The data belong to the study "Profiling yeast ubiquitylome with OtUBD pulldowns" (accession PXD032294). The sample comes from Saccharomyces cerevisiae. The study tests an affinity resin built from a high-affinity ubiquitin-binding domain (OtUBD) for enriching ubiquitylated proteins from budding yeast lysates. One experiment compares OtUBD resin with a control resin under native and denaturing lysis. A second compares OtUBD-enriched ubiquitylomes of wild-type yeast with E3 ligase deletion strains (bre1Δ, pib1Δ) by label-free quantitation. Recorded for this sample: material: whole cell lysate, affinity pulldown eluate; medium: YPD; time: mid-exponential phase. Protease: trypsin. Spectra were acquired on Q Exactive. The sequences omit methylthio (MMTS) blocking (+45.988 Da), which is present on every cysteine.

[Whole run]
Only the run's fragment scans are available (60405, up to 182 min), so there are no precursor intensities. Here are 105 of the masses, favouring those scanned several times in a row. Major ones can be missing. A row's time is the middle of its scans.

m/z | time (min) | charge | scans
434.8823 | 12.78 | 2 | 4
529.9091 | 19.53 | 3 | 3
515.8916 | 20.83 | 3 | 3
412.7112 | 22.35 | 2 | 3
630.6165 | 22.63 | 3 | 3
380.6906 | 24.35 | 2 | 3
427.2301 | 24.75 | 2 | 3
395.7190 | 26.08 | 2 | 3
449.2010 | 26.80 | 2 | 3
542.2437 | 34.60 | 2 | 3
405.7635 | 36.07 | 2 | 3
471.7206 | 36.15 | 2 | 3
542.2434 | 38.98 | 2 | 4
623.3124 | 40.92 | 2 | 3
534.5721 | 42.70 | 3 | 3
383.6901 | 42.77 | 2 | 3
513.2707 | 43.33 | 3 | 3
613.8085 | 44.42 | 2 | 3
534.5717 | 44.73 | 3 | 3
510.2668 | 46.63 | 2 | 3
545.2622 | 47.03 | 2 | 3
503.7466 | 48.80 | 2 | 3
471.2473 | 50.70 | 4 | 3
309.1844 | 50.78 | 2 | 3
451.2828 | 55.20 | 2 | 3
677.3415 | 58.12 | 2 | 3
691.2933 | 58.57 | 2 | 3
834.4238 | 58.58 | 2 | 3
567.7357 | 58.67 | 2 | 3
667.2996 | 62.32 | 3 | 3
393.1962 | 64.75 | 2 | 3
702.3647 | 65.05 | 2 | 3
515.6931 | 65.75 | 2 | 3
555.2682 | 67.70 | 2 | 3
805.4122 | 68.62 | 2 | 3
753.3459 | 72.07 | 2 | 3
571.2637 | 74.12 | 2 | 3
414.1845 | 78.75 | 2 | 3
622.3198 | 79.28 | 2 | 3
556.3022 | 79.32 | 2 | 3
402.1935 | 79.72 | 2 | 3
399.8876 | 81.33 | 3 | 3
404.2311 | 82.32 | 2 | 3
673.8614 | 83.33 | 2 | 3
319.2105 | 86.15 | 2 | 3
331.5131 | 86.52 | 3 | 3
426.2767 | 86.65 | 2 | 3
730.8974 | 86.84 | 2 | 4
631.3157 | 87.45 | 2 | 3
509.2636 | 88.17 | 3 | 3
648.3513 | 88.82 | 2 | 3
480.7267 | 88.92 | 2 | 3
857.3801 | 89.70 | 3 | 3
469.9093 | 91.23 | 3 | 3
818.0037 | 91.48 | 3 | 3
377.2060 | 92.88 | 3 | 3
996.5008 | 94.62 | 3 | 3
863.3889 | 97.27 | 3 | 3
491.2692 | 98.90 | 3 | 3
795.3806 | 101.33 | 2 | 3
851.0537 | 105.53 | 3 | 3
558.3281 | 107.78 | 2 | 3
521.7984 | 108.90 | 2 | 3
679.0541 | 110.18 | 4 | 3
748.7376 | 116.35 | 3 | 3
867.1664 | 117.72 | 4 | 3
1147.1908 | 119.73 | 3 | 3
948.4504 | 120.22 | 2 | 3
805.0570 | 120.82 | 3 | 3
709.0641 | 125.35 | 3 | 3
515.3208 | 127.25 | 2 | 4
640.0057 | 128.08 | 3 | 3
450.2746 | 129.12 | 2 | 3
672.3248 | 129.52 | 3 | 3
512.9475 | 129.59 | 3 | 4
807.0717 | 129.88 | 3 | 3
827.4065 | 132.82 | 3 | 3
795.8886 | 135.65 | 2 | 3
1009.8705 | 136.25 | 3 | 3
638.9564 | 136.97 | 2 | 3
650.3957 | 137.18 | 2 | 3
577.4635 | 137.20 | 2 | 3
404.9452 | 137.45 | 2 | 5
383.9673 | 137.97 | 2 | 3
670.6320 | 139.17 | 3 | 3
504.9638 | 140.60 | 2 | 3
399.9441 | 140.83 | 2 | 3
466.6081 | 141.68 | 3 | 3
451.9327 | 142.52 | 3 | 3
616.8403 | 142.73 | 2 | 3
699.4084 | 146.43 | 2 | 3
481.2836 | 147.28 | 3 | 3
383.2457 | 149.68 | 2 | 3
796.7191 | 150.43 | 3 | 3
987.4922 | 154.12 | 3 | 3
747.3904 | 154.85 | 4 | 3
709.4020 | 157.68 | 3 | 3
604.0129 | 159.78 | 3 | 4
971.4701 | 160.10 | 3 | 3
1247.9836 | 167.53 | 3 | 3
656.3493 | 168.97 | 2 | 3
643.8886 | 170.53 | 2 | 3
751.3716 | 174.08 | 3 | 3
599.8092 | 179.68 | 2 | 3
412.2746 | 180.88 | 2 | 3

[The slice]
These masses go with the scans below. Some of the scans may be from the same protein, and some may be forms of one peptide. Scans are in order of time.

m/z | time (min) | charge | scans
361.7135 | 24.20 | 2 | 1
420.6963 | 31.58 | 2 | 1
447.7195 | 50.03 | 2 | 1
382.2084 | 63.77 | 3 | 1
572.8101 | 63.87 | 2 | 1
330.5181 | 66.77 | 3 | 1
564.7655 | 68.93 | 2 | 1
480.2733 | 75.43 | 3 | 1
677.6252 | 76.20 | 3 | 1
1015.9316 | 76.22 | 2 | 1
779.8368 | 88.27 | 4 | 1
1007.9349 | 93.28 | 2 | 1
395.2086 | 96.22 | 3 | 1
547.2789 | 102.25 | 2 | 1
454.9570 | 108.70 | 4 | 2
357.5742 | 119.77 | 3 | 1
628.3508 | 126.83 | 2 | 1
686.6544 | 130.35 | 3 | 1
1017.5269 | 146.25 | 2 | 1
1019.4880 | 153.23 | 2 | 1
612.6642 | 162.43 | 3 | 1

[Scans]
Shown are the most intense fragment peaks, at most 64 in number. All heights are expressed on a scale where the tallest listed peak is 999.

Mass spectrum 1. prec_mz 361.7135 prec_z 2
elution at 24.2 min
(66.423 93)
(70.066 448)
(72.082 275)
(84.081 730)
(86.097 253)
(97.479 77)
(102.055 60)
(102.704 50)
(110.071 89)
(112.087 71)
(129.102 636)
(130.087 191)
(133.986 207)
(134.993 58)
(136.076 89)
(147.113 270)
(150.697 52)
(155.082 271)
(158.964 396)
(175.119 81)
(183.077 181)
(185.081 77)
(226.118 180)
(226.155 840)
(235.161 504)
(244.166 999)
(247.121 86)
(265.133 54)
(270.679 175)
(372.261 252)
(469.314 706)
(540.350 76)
Possible peptides: {"(pyro)-QAAPKPK": "high"}
Peaks accounted for: P immonium 70.066, K-NH3 immonium 84.081, y1-H2O 129.102, y1-NH3 130.087, y1 147.113, a2 155.082, b2 183.077, a3 226.118, y2-H2O 226.155, y4²⁺ 235.161, y2 244.166, y5²⁺ 270.679, y3 372.261, y4 469.314, y5 540.350

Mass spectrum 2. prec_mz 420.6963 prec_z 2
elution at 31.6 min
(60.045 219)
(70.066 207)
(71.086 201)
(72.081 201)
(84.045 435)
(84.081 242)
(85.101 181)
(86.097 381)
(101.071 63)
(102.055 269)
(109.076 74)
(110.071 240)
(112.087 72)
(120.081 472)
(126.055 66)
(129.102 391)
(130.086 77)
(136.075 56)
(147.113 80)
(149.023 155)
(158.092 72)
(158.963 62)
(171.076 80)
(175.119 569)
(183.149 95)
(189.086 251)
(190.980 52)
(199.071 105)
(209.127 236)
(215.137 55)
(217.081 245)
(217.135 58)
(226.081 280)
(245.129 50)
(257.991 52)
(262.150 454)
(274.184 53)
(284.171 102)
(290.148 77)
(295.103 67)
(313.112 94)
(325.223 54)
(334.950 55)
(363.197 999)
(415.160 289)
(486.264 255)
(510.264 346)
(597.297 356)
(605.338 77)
Possible peptides: {"ENSFTSR": "fairly high"}
Peaks accounted for: S immonium 60.045, E-H2O immonium 84.045, a1 102.055, R-NH3 immonium 112.087, F immonium 120.081, y1-NH3 158.092, internal TS-H2O 171.076, y1 175.119, internal TS 189.086, b2-H2O 226.081, y2 262.150, y5-H2O²⁺ 290.148, b3-H2O 313.112, y3 363.197, y4 510.264, y5 597.297

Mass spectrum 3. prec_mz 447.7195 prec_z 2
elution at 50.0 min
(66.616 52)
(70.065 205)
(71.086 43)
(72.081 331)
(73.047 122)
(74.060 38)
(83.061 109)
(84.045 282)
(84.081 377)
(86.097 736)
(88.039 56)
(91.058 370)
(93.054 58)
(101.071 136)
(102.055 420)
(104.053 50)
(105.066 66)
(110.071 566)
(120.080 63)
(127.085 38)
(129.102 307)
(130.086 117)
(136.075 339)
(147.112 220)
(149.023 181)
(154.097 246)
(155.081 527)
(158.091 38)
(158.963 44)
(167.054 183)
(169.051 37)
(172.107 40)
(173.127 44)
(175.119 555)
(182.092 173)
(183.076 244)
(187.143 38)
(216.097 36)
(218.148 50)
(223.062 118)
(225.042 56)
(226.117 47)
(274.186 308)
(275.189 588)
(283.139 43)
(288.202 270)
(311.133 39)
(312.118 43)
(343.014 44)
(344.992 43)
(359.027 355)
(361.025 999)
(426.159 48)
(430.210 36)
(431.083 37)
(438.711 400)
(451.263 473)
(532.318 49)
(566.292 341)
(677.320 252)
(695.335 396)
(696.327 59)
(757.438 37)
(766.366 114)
Possible peptides: {"QAEDYLR": "high"}
Peaks accounted for: E-H2O immonium 84.045, L/I immonium 86.097, D immonium 88.039, a1 101.071, E immonium 102.055, Y immonium 136.075, y1-NH3 158.091, a2 172.107, y1 175.119, b2-H2O 182.092, b2-NH3 183.076, y2 288.202, b3-H2O 311.133, b3-NH3 312.118, b4-H2O 426.159, precursor-H2O²⁺ 438.711, y3 451.263, y4 566.292, y5-H2O 677.320, y5 695.335, y6 766.366

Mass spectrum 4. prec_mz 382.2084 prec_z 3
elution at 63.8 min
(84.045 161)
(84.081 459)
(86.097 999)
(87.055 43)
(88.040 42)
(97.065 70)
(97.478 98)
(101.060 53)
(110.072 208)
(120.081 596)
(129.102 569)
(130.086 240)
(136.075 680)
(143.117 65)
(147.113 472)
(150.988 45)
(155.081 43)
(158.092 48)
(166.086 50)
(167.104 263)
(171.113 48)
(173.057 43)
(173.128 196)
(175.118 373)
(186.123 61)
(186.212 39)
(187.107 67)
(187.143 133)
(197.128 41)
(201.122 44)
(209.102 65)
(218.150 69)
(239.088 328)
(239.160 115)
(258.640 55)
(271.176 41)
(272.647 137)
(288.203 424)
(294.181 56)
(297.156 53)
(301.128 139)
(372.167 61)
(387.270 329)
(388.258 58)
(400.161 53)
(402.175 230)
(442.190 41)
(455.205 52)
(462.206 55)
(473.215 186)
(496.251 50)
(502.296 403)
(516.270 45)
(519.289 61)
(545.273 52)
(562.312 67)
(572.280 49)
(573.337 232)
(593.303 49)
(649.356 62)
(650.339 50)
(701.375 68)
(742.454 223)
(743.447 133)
Possible peptides: {"TYHAVADVIR": "high"}
Peaks accounted for: L/I immonium 86.097, D immonium 88.040, H immonium 110.072, Y immonium 136.075, internal AV-CO 143.117, y1-NH3 158.092, internal AV 171.113, y1 175.118, internal HA 209.102, y2-NH3 271.176, y2 288.203, internal YH 301.128, internal YHA 372.167, y3 387.270, b3 402.175, b4-H2O 455.205, b4 473.215, y4 502.296, b5 572.280, y5 573.337, y7 743.447

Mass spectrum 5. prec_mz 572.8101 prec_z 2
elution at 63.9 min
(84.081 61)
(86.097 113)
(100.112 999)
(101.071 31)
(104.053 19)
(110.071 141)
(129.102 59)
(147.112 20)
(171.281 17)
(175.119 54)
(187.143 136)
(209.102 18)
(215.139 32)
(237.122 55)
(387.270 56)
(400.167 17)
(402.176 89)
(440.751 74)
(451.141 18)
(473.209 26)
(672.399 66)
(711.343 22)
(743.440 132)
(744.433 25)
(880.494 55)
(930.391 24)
Same neutral mass as scan 4, at another charge and at about the same time. The peaks in common include that scan's b3, b4, y1, y3 and y7.
Possible peptides: {"TYHAVADVIR": "high"}
Peaks accounted for: L/I immonium 86.097, H immonium 110.071, y1 175.119, a2 237.122, y3 387.270, b3 402.176, y8²⁺ 440.751, b4 473.209, y6 672.399, y7 743.440, y8 880.494

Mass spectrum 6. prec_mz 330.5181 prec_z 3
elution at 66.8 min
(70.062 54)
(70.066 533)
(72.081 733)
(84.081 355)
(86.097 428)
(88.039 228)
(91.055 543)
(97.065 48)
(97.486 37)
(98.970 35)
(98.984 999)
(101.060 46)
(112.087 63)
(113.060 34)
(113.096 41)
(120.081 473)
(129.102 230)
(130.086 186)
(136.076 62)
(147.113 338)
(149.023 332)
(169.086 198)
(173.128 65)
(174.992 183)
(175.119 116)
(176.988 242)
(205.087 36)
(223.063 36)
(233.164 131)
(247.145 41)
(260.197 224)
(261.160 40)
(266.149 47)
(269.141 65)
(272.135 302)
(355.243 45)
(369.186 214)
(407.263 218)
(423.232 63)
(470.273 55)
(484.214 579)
Possible peptides: {"RDPDVFLK": "high"}
Peaks accounted for: P immonium 70.066, V immonium 72.081, K-NH3 immonium 84.081, L/I immonium 86.097, D immonium 88.039, R-NH3 immonium 112.087, F immonium 120.081, y1-H2O 129.102, y1-NH3 130.086, y1 147.113, internal FL-CO 233.164, internal VF 247.145, y2 260.197, internal FL 261.160, b2 272.135, b3 369.186, y3 407.263, b4 484.214

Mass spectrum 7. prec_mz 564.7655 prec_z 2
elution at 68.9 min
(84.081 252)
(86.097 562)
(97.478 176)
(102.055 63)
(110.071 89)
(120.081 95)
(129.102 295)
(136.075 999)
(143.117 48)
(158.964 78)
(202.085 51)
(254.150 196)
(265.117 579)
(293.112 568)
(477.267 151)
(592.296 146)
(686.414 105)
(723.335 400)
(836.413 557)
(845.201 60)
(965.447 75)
Possible peptides: {"YEIMDGSSVK": "high"}
Peaks accounted for: K-NH3 immonium 84.081, L/I immonium 86.097, E immonium 102.055, y1-H2O 129.102, Y immonium 136.075, a2 265.117, b2 293.112, y5 477.267, y6 592.296, y7 723.335, y8 836.413, y9 965.447

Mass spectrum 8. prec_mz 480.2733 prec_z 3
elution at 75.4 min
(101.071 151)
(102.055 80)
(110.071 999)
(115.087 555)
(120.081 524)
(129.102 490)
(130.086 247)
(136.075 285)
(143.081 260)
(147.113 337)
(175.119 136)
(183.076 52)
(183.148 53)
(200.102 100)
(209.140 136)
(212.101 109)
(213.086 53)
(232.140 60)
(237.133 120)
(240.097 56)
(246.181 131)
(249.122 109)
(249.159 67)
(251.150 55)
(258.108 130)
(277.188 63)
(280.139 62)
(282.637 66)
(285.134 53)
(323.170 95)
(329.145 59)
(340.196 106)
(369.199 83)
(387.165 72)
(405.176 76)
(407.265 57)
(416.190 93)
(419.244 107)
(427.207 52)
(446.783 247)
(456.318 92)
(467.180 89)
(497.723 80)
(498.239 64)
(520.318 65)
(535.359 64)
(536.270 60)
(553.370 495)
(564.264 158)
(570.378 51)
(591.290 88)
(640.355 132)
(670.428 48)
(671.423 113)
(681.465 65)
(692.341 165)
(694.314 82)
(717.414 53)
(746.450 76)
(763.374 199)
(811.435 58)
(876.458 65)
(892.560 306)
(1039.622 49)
Possible peptides: {"AAQEFPNKPPLVK": "high"}
Peaks accounted for: Q immonium 101.071, E immonium 102.055, a2 115.087, F immonium 120.081, y1-H2O 129.102, y1-NH3 130.086, b2 143.081, y1 147.113, y2 246.181, y5²⁺ 277.188, internal AQE 329.145, internal PNK 340.196, internal QEF-H2O 387.165, internal QEF 405.176, internal PPLV 407.265, y8²⁺ 446.783, y4 456.318, y9²⁺ 520.318, y5 553.370, y11-NH3²⁺ 640.355, y6 681.465, y8 892.560, y9 1039.622

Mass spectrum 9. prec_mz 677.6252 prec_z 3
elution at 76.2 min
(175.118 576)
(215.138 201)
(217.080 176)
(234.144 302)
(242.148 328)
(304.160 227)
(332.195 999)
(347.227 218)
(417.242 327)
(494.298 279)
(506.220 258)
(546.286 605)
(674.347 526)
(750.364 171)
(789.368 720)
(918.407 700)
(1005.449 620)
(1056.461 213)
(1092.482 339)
Possible peptides: {"AGITDYGNM(ox)SSEDQELER": "high"}
Peaks accounted for: y1 175.118, internal IT 215.138, internal TD 217.080, b3 242.148, y2 304.160, y3 417.242, y4 546.286, y5 674.347, y6 789.368, y7 918.407, y8 1005.449, y9 1092.482

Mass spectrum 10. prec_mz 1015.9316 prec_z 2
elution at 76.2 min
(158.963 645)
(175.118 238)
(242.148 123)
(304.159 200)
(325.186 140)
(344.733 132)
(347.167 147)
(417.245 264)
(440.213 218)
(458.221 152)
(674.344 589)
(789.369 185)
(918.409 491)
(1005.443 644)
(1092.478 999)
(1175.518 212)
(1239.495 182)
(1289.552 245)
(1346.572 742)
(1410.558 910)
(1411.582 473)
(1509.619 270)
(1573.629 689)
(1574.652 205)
The same neutral mass as scan 9, in a different charge state and at about the same time. Recurring here: that scan's y1, y2, y3, y5, y6, y7, y8 and y9.
Possible peptides: {"AGITDYGNM(ox)SSEDQELER": "high"}
Peaks accounted for: y1 175.118, b3 242.148, y2 304.159, b4-H2O 325.186, y3 417.245, b5-H2O 440.213, b5 458.221, y5 674.344, y6 789.369, y7 918.409, y8 1005.443, y9 1092.478, y10 1239.495, y11-CH4SO 1289.552, y12-CH4SO 1346.572, y12 1410.558, y13 1573.629

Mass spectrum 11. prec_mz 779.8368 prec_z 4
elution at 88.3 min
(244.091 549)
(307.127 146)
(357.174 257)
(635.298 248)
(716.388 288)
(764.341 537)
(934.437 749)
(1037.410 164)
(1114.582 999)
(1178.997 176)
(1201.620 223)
Possible peptides: {"TTQSIDNPWENDRDHEEDGIEETTER": "low"}
Peaks accounted for: y5 635.298, y6 764.341, y8 934.437, y19²⁺ 1178.997

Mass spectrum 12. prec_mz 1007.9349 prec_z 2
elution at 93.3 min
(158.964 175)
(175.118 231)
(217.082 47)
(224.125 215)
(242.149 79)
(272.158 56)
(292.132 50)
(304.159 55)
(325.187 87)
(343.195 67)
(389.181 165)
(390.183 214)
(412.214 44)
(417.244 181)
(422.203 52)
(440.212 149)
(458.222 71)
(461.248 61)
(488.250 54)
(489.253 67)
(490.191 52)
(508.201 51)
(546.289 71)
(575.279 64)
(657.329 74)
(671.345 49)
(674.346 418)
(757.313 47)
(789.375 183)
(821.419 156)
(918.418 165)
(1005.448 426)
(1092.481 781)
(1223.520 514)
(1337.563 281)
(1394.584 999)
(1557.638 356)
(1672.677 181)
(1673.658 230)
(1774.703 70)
Relative to scan 10, the neutral mass is about 15.99 Da lighter. Recurring here: that scan's y1, y2, y3, y5, y6, y7, y8 and y9. Moved by the same mass: that scan's y10 to 1223.520, y12 to 1394.584, y13 to 1557.638.
Possible peptides: {"AGITDYGNMSSEDQELER": "high"}
Peaks accounted for: y1 175.118, internal TD 217.082, b3 242.149, internal GIT 272.158, y2 304.159, b4-H2O 325.187, b4 343.195, y3 417.244, b5-H2O 440.212, b5 458.222, y4 546.289, y5 674.346, y6 789.375, y7 918.418, y8 1005.448, y9 1092.481, y10 1223.520, y11 1337.563, y12 1394.584, y13 1557.638, y14 1672.677

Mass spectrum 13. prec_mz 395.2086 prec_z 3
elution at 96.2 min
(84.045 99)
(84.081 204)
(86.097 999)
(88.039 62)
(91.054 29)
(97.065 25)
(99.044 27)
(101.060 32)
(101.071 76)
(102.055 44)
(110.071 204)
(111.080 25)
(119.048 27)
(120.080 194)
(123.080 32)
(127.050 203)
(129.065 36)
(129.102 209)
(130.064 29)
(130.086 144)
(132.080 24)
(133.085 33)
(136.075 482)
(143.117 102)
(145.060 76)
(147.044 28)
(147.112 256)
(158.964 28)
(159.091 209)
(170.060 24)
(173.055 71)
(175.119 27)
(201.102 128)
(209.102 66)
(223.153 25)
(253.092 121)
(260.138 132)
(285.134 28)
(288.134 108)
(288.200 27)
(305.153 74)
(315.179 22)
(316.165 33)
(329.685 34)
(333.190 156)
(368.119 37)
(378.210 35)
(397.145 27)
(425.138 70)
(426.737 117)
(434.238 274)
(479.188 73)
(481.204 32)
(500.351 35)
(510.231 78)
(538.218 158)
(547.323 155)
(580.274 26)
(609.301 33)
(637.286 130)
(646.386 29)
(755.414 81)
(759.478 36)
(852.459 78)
Possible peptides: {"GDDHLVITWK": "high"}
Peaks accounted for: K-NH3 immonium 84.081, L/I immonium 86.097, D immonium 88.039, H immonium 110.071, y1-H2O 129.102, y1-NH3 130.086, a2 145.060, y1 147.112, W immonium 159.091, b2 173.055, internal DH 253.092, internal TW-CO 260.138, internal TW 288.134, y5-NH3²⁺ 315.179, y2-NH3 316.165, y2 333.190, internal DDH 368.119, a4 397.145, b4 425.138, y3 434.238, internal DDHL 481.204, a5 510.231, b5 538.218, y4 547.323, b6 637.286, y5 646.386, y6 759.478

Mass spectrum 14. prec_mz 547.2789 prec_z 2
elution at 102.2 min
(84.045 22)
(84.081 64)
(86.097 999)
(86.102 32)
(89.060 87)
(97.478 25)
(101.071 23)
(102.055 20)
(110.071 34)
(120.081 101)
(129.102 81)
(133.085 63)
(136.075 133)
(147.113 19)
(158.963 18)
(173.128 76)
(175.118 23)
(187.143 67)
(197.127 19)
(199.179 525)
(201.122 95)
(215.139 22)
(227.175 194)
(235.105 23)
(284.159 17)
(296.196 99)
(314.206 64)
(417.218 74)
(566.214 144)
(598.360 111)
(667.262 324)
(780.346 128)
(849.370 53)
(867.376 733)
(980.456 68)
Possible peptides: {"ILSLTCGQGR": "high"}
Peaks accounted for: Q-NH3 immonium 84.045, L/I immonium 86.097, Q immonium 101.071, internal LS-CO 173.128, y1 175.118, internal LT-CO 187.143, internal LT-H2O 197.127, a2 199.179, internal LS 201.122, internal LT 215.139, b2 227.175, b3-H2O 296.196, b3 314.206, y4 417.218, y5 566.214, y6 667.262, y7 780.346, y8-H2O 849.370, y8 867.376, y9 980.456

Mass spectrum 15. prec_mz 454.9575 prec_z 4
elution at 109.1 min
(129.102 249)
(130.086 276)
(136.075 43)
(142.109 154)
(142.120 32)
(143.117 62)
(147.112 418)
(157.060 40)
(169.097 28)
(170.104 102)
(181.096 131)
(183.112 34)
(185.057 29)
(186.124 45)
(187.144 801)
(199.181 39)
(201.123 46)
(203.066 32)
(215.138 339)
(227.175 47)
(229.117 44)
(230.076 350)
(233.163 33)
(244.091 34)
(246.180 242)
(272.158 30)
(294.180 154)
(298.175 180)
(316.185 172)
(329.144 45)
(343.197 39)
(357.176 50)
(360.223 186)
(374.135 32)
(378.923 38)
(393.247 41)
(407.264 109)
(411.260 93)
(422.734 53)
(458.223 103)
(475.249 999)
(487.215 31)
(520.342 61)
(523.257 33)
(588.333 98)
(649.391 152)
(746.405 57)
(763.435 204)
Possible peptides: unknown

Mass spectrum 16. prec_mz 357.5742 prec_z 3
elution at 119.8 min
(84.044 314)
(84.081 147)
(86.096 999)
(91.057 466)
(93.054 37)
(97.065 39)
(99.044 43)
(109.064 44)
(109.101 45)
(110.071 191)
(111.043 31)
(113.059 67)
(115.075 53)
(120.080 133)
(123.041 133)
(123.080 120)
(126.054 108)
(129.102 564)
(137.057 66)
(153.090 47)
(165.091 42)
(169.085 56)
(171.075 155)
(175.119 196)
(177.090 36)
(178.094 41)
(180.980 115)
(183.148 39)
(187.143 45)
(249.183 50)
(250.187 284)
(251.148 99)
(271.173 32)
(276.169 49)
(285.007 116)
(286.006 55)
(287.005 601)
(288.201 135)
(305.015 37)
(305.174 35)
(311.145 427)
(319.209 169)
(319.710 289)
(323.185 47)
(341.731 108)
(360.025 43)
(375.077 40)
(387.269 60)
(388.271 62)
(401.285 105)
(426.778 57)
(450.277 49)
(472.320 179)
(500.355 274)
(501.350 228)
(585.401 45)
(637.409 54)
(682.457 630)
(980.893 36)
Possible peptides: {"IFKPLAILR": "high"}
Peaks accounted for: K-NH3 immonium 84.081, L/I immonium 86.096, F immonium 120.080, y1 175.119, y2-NH3 271.173, y2 288.201, y6²⁺ 341.731, y3 401.285, y4 472.320, y5 585.401, y6 682.457

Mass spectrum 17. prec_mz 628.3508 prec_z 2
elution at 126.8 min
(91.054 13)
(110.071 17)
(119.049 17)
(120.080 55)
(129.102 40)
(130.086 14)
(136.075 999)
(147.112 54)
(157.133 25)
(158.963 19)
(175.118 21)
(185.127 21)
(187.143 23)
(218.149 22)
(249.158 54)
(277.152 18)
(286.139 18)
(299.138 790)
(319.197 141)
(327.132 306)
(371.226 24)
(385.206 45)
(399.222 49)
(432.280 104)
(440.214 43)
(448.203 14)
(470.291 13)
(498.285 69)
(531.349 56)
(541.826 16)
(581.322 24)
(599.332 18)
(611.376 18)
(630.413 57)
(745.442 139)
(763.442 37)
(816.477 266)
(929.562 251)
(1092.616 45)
Possible peptides: {"YYLADVVLTAK": "high"}
Peaks accounted for: y1-H2O 129.102, y1-NH3 130.086, Y immonium 136.075, y1 147.112, internal LA-CO 157.133, internal LA 185.127, y2 218.149, internal YL-CO 249.158, internal YL 277.152, internal ADV 286.139, a2 299.138, y3 319.197, b2 327.132, internal ADVV 385.206, internal LADV 399.222, y4 432.280, b3 440.214, y5 531.349, y6 630.413, y7 745.442, y8 816.477, y9 929.562, y10 1092.616

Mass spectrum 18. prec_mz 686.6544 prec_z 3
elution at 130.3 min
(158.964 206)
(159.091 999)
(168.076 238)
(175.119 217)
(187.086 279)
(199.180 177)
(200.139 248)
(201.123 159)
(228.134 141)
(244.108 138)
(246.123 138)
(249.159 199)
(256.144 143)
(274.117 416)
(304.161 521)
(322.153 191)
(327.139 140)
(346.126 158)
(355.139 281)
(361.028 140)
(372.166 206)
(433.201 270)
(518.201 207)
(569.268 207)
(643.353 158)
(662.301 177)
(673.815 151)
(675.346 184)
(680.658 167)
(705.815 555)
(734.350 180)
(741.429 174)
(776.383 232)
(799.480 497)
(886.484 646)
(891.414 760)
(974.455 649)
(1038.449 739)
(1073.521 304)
Possible peptides: {"QGWYLSWVM(ox)DTNKEER": "high"}
Peaks accounted for: W immonium 159.091, b2-H2O 168.076, y1 175.119, internal LS 201.123, internal GW 244.108, internal SW-CO 246.123, internal SW 274.117, y2 304.161, b3-NH3 355.139, b3 372.166, y3 433.201, b4-NH3 518.201, y9²⁺ 569.268, y10²⁺ 662.301, y11-CH4SO²⁺ 673.815, y5 675.346, precursor-H2O³⁺ 680.658, y11²⁺ 705.815, y6 776.383, y7 891.414, y8-CH4SO 974.455, y8 1038.449, y9-CH4SO 1073.521

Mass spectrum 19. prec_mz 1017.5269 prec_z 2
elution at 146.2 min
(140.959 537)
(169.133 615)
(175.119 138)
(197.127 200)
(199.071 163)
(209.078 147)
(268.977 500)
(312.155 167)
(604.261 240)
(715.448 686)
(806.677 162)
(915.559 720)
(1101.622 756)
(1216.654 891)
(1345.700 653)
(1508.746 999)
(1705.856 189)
Possible peptides: {"ESLPVYEDGESLGGIVTLR": "fairly high"}
Peaks accounted for: internal PV-CO 169.133, y1 175.119, internal PV 197.127, b2-H2O 199.071, b3-H2O 312.155, internal PVYED 604.261, y7 715.448, y9 915.559, y11 1101.622, y12 1216.654, y13 1345.700, y14 1508.746

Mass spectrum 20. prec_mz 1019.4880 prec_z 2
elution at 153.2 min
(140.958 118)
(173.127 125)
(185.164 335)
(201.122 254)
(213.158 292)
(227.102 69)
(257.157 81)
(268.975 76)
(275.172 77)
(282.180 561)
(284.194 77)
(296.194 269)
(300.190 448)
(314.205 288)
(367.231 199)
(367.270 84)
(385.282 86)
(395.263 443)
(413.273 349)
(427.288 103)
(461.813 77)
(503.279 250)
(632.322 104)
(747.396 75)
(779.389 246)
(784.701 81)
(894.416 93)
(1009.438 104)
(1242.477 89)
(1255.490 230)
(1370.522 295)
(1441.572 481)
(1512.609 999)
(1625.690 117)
Possible peptides: {"VLSLIAADDMDDFEDLQK": "high"}
Peaks accounted for: internal LS-CO 173.127, a2 185.164, internal LS 201.122, b2 213.158, y2-H2O 257.157, y2 275.172, b3-H2O 282.180, internal LSL-H2O 296.194, b3 300.190, internal LSL 314.205, b4-H2O 395.263, b4 413.273, internal LSLI 427.288, y4 503.279, y5 632.322, y6 779.389, y7 894.416, y8 1009.438, y11 1370.522, y12 1441.572, y13 1512.609, y14 1625.690

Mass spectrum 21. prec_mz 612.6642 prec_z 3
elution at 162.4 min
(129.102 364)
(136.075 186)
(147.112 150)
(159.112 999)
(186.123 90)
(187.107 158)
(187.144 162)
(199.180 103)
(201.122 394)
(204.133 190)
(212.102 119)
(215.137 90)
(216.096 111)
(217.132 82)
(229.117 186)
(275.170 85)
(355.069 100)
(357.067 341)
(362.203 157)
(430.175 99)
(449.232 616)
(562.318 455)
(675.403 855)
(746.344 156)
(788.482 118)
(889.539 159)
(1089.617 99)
Possible peptides: {"SVSMQTIAETIILSSAGK": "high"}
Peaks accounted for: y1-H2O 129.102, y1 147.112, a2 159.112, y2-H2O 186.123, b2 187.107, internal TI-CO 187.144, internal LS 201.122, y2 204.133, internal TI 215.137, internal SAG 216.096, y3 275.170, y4 362.203, y5 449.232, y6 562.318, y7 675.403, y8 788.482, y9 889.539, y11 1089.617

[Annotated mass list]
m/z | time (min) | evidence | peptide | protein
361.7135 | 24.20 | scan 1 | (pyro)-QAAPKPK | SUP35
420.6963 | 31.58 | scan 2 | ENSFTSR | SSY5
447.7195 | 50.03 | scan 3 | QAEDYLR | SPT6
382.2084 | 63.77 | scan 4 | TYHAVADVIR | OST6
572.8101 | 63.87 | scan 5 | TYHAVADVIR | OST6
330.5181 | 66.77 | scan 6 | RDPDVFLK | SPT6
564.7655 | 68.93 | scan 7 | YEIMDGSSVK | PEP8
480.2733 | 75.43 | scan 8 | AAQEFPNKPPLVK | SPT6
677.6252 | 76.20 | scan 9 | AGITDYGNM(ox)SSEDQELER | SPT6
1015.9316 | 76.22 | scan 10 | AGITDYGNM(ox)SSEDQELER | SPT6
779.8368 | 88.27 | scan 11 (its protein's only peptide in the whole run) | TTQSIDNPWENDRDHEEDGIEETTER (uncertain) | MIL1, if the peptide is right (rests on one peptide)
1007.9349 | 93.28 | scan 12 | AGITDYGNMSSEDQELER | SPT6
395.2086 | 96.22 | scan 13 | GDDHLVITWK | SPT6
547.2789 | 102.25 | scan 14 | ILSLTCGQGR | SPT6
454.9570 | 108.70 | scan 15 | unknown | -
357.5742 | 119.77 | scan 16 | IFKPLAILR | CCH1
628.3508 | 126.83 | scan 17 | YYLADVVLTAK | SPT6
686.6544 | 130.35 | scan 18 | QGWYLSWVM(ox)DTNKEER | SUP35
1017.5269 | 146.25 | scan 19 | ESLPVYEDGESLGGIVTLR | PEP8
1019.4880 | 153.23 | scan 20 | VLSLIAADDMDDFEDLQK | CCH1
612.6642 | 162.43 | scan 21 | SVSMQTIAETIILSSAGK | SRB5

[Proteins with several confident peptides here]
- Scans 1 and 18: 2 peptides of Eukaryotic peptide chain release factor GTP-binding subunit (SUP35, P05453). These scans cover residues 135-141 and 305-320 of its 685 residues.
- Scans 3, 6, 8, 9, 10, 12, 13, 14 and 17: 7 peptides of Transcription elongation factor SPT6 (SPT6, P23615). These scans cover residues 331-348, 599-609, 636-643, 750-759, 863-875, 1266-1272 and 1287-1296 of its 1451 residues.
- Scans 7 and 19: 2 peptides of Carboxypeptidase Y-deficient protein 8 (PEP8, P40335). These scans cover residues 40-58 and 316-325 of its 379 residues.
- Scans 16 and 20: 2 peptides of Calcium-channel protein CCH1 (CCH1, P50077). These scans cover residues 174-191 and 524-532 of its 2039 residues.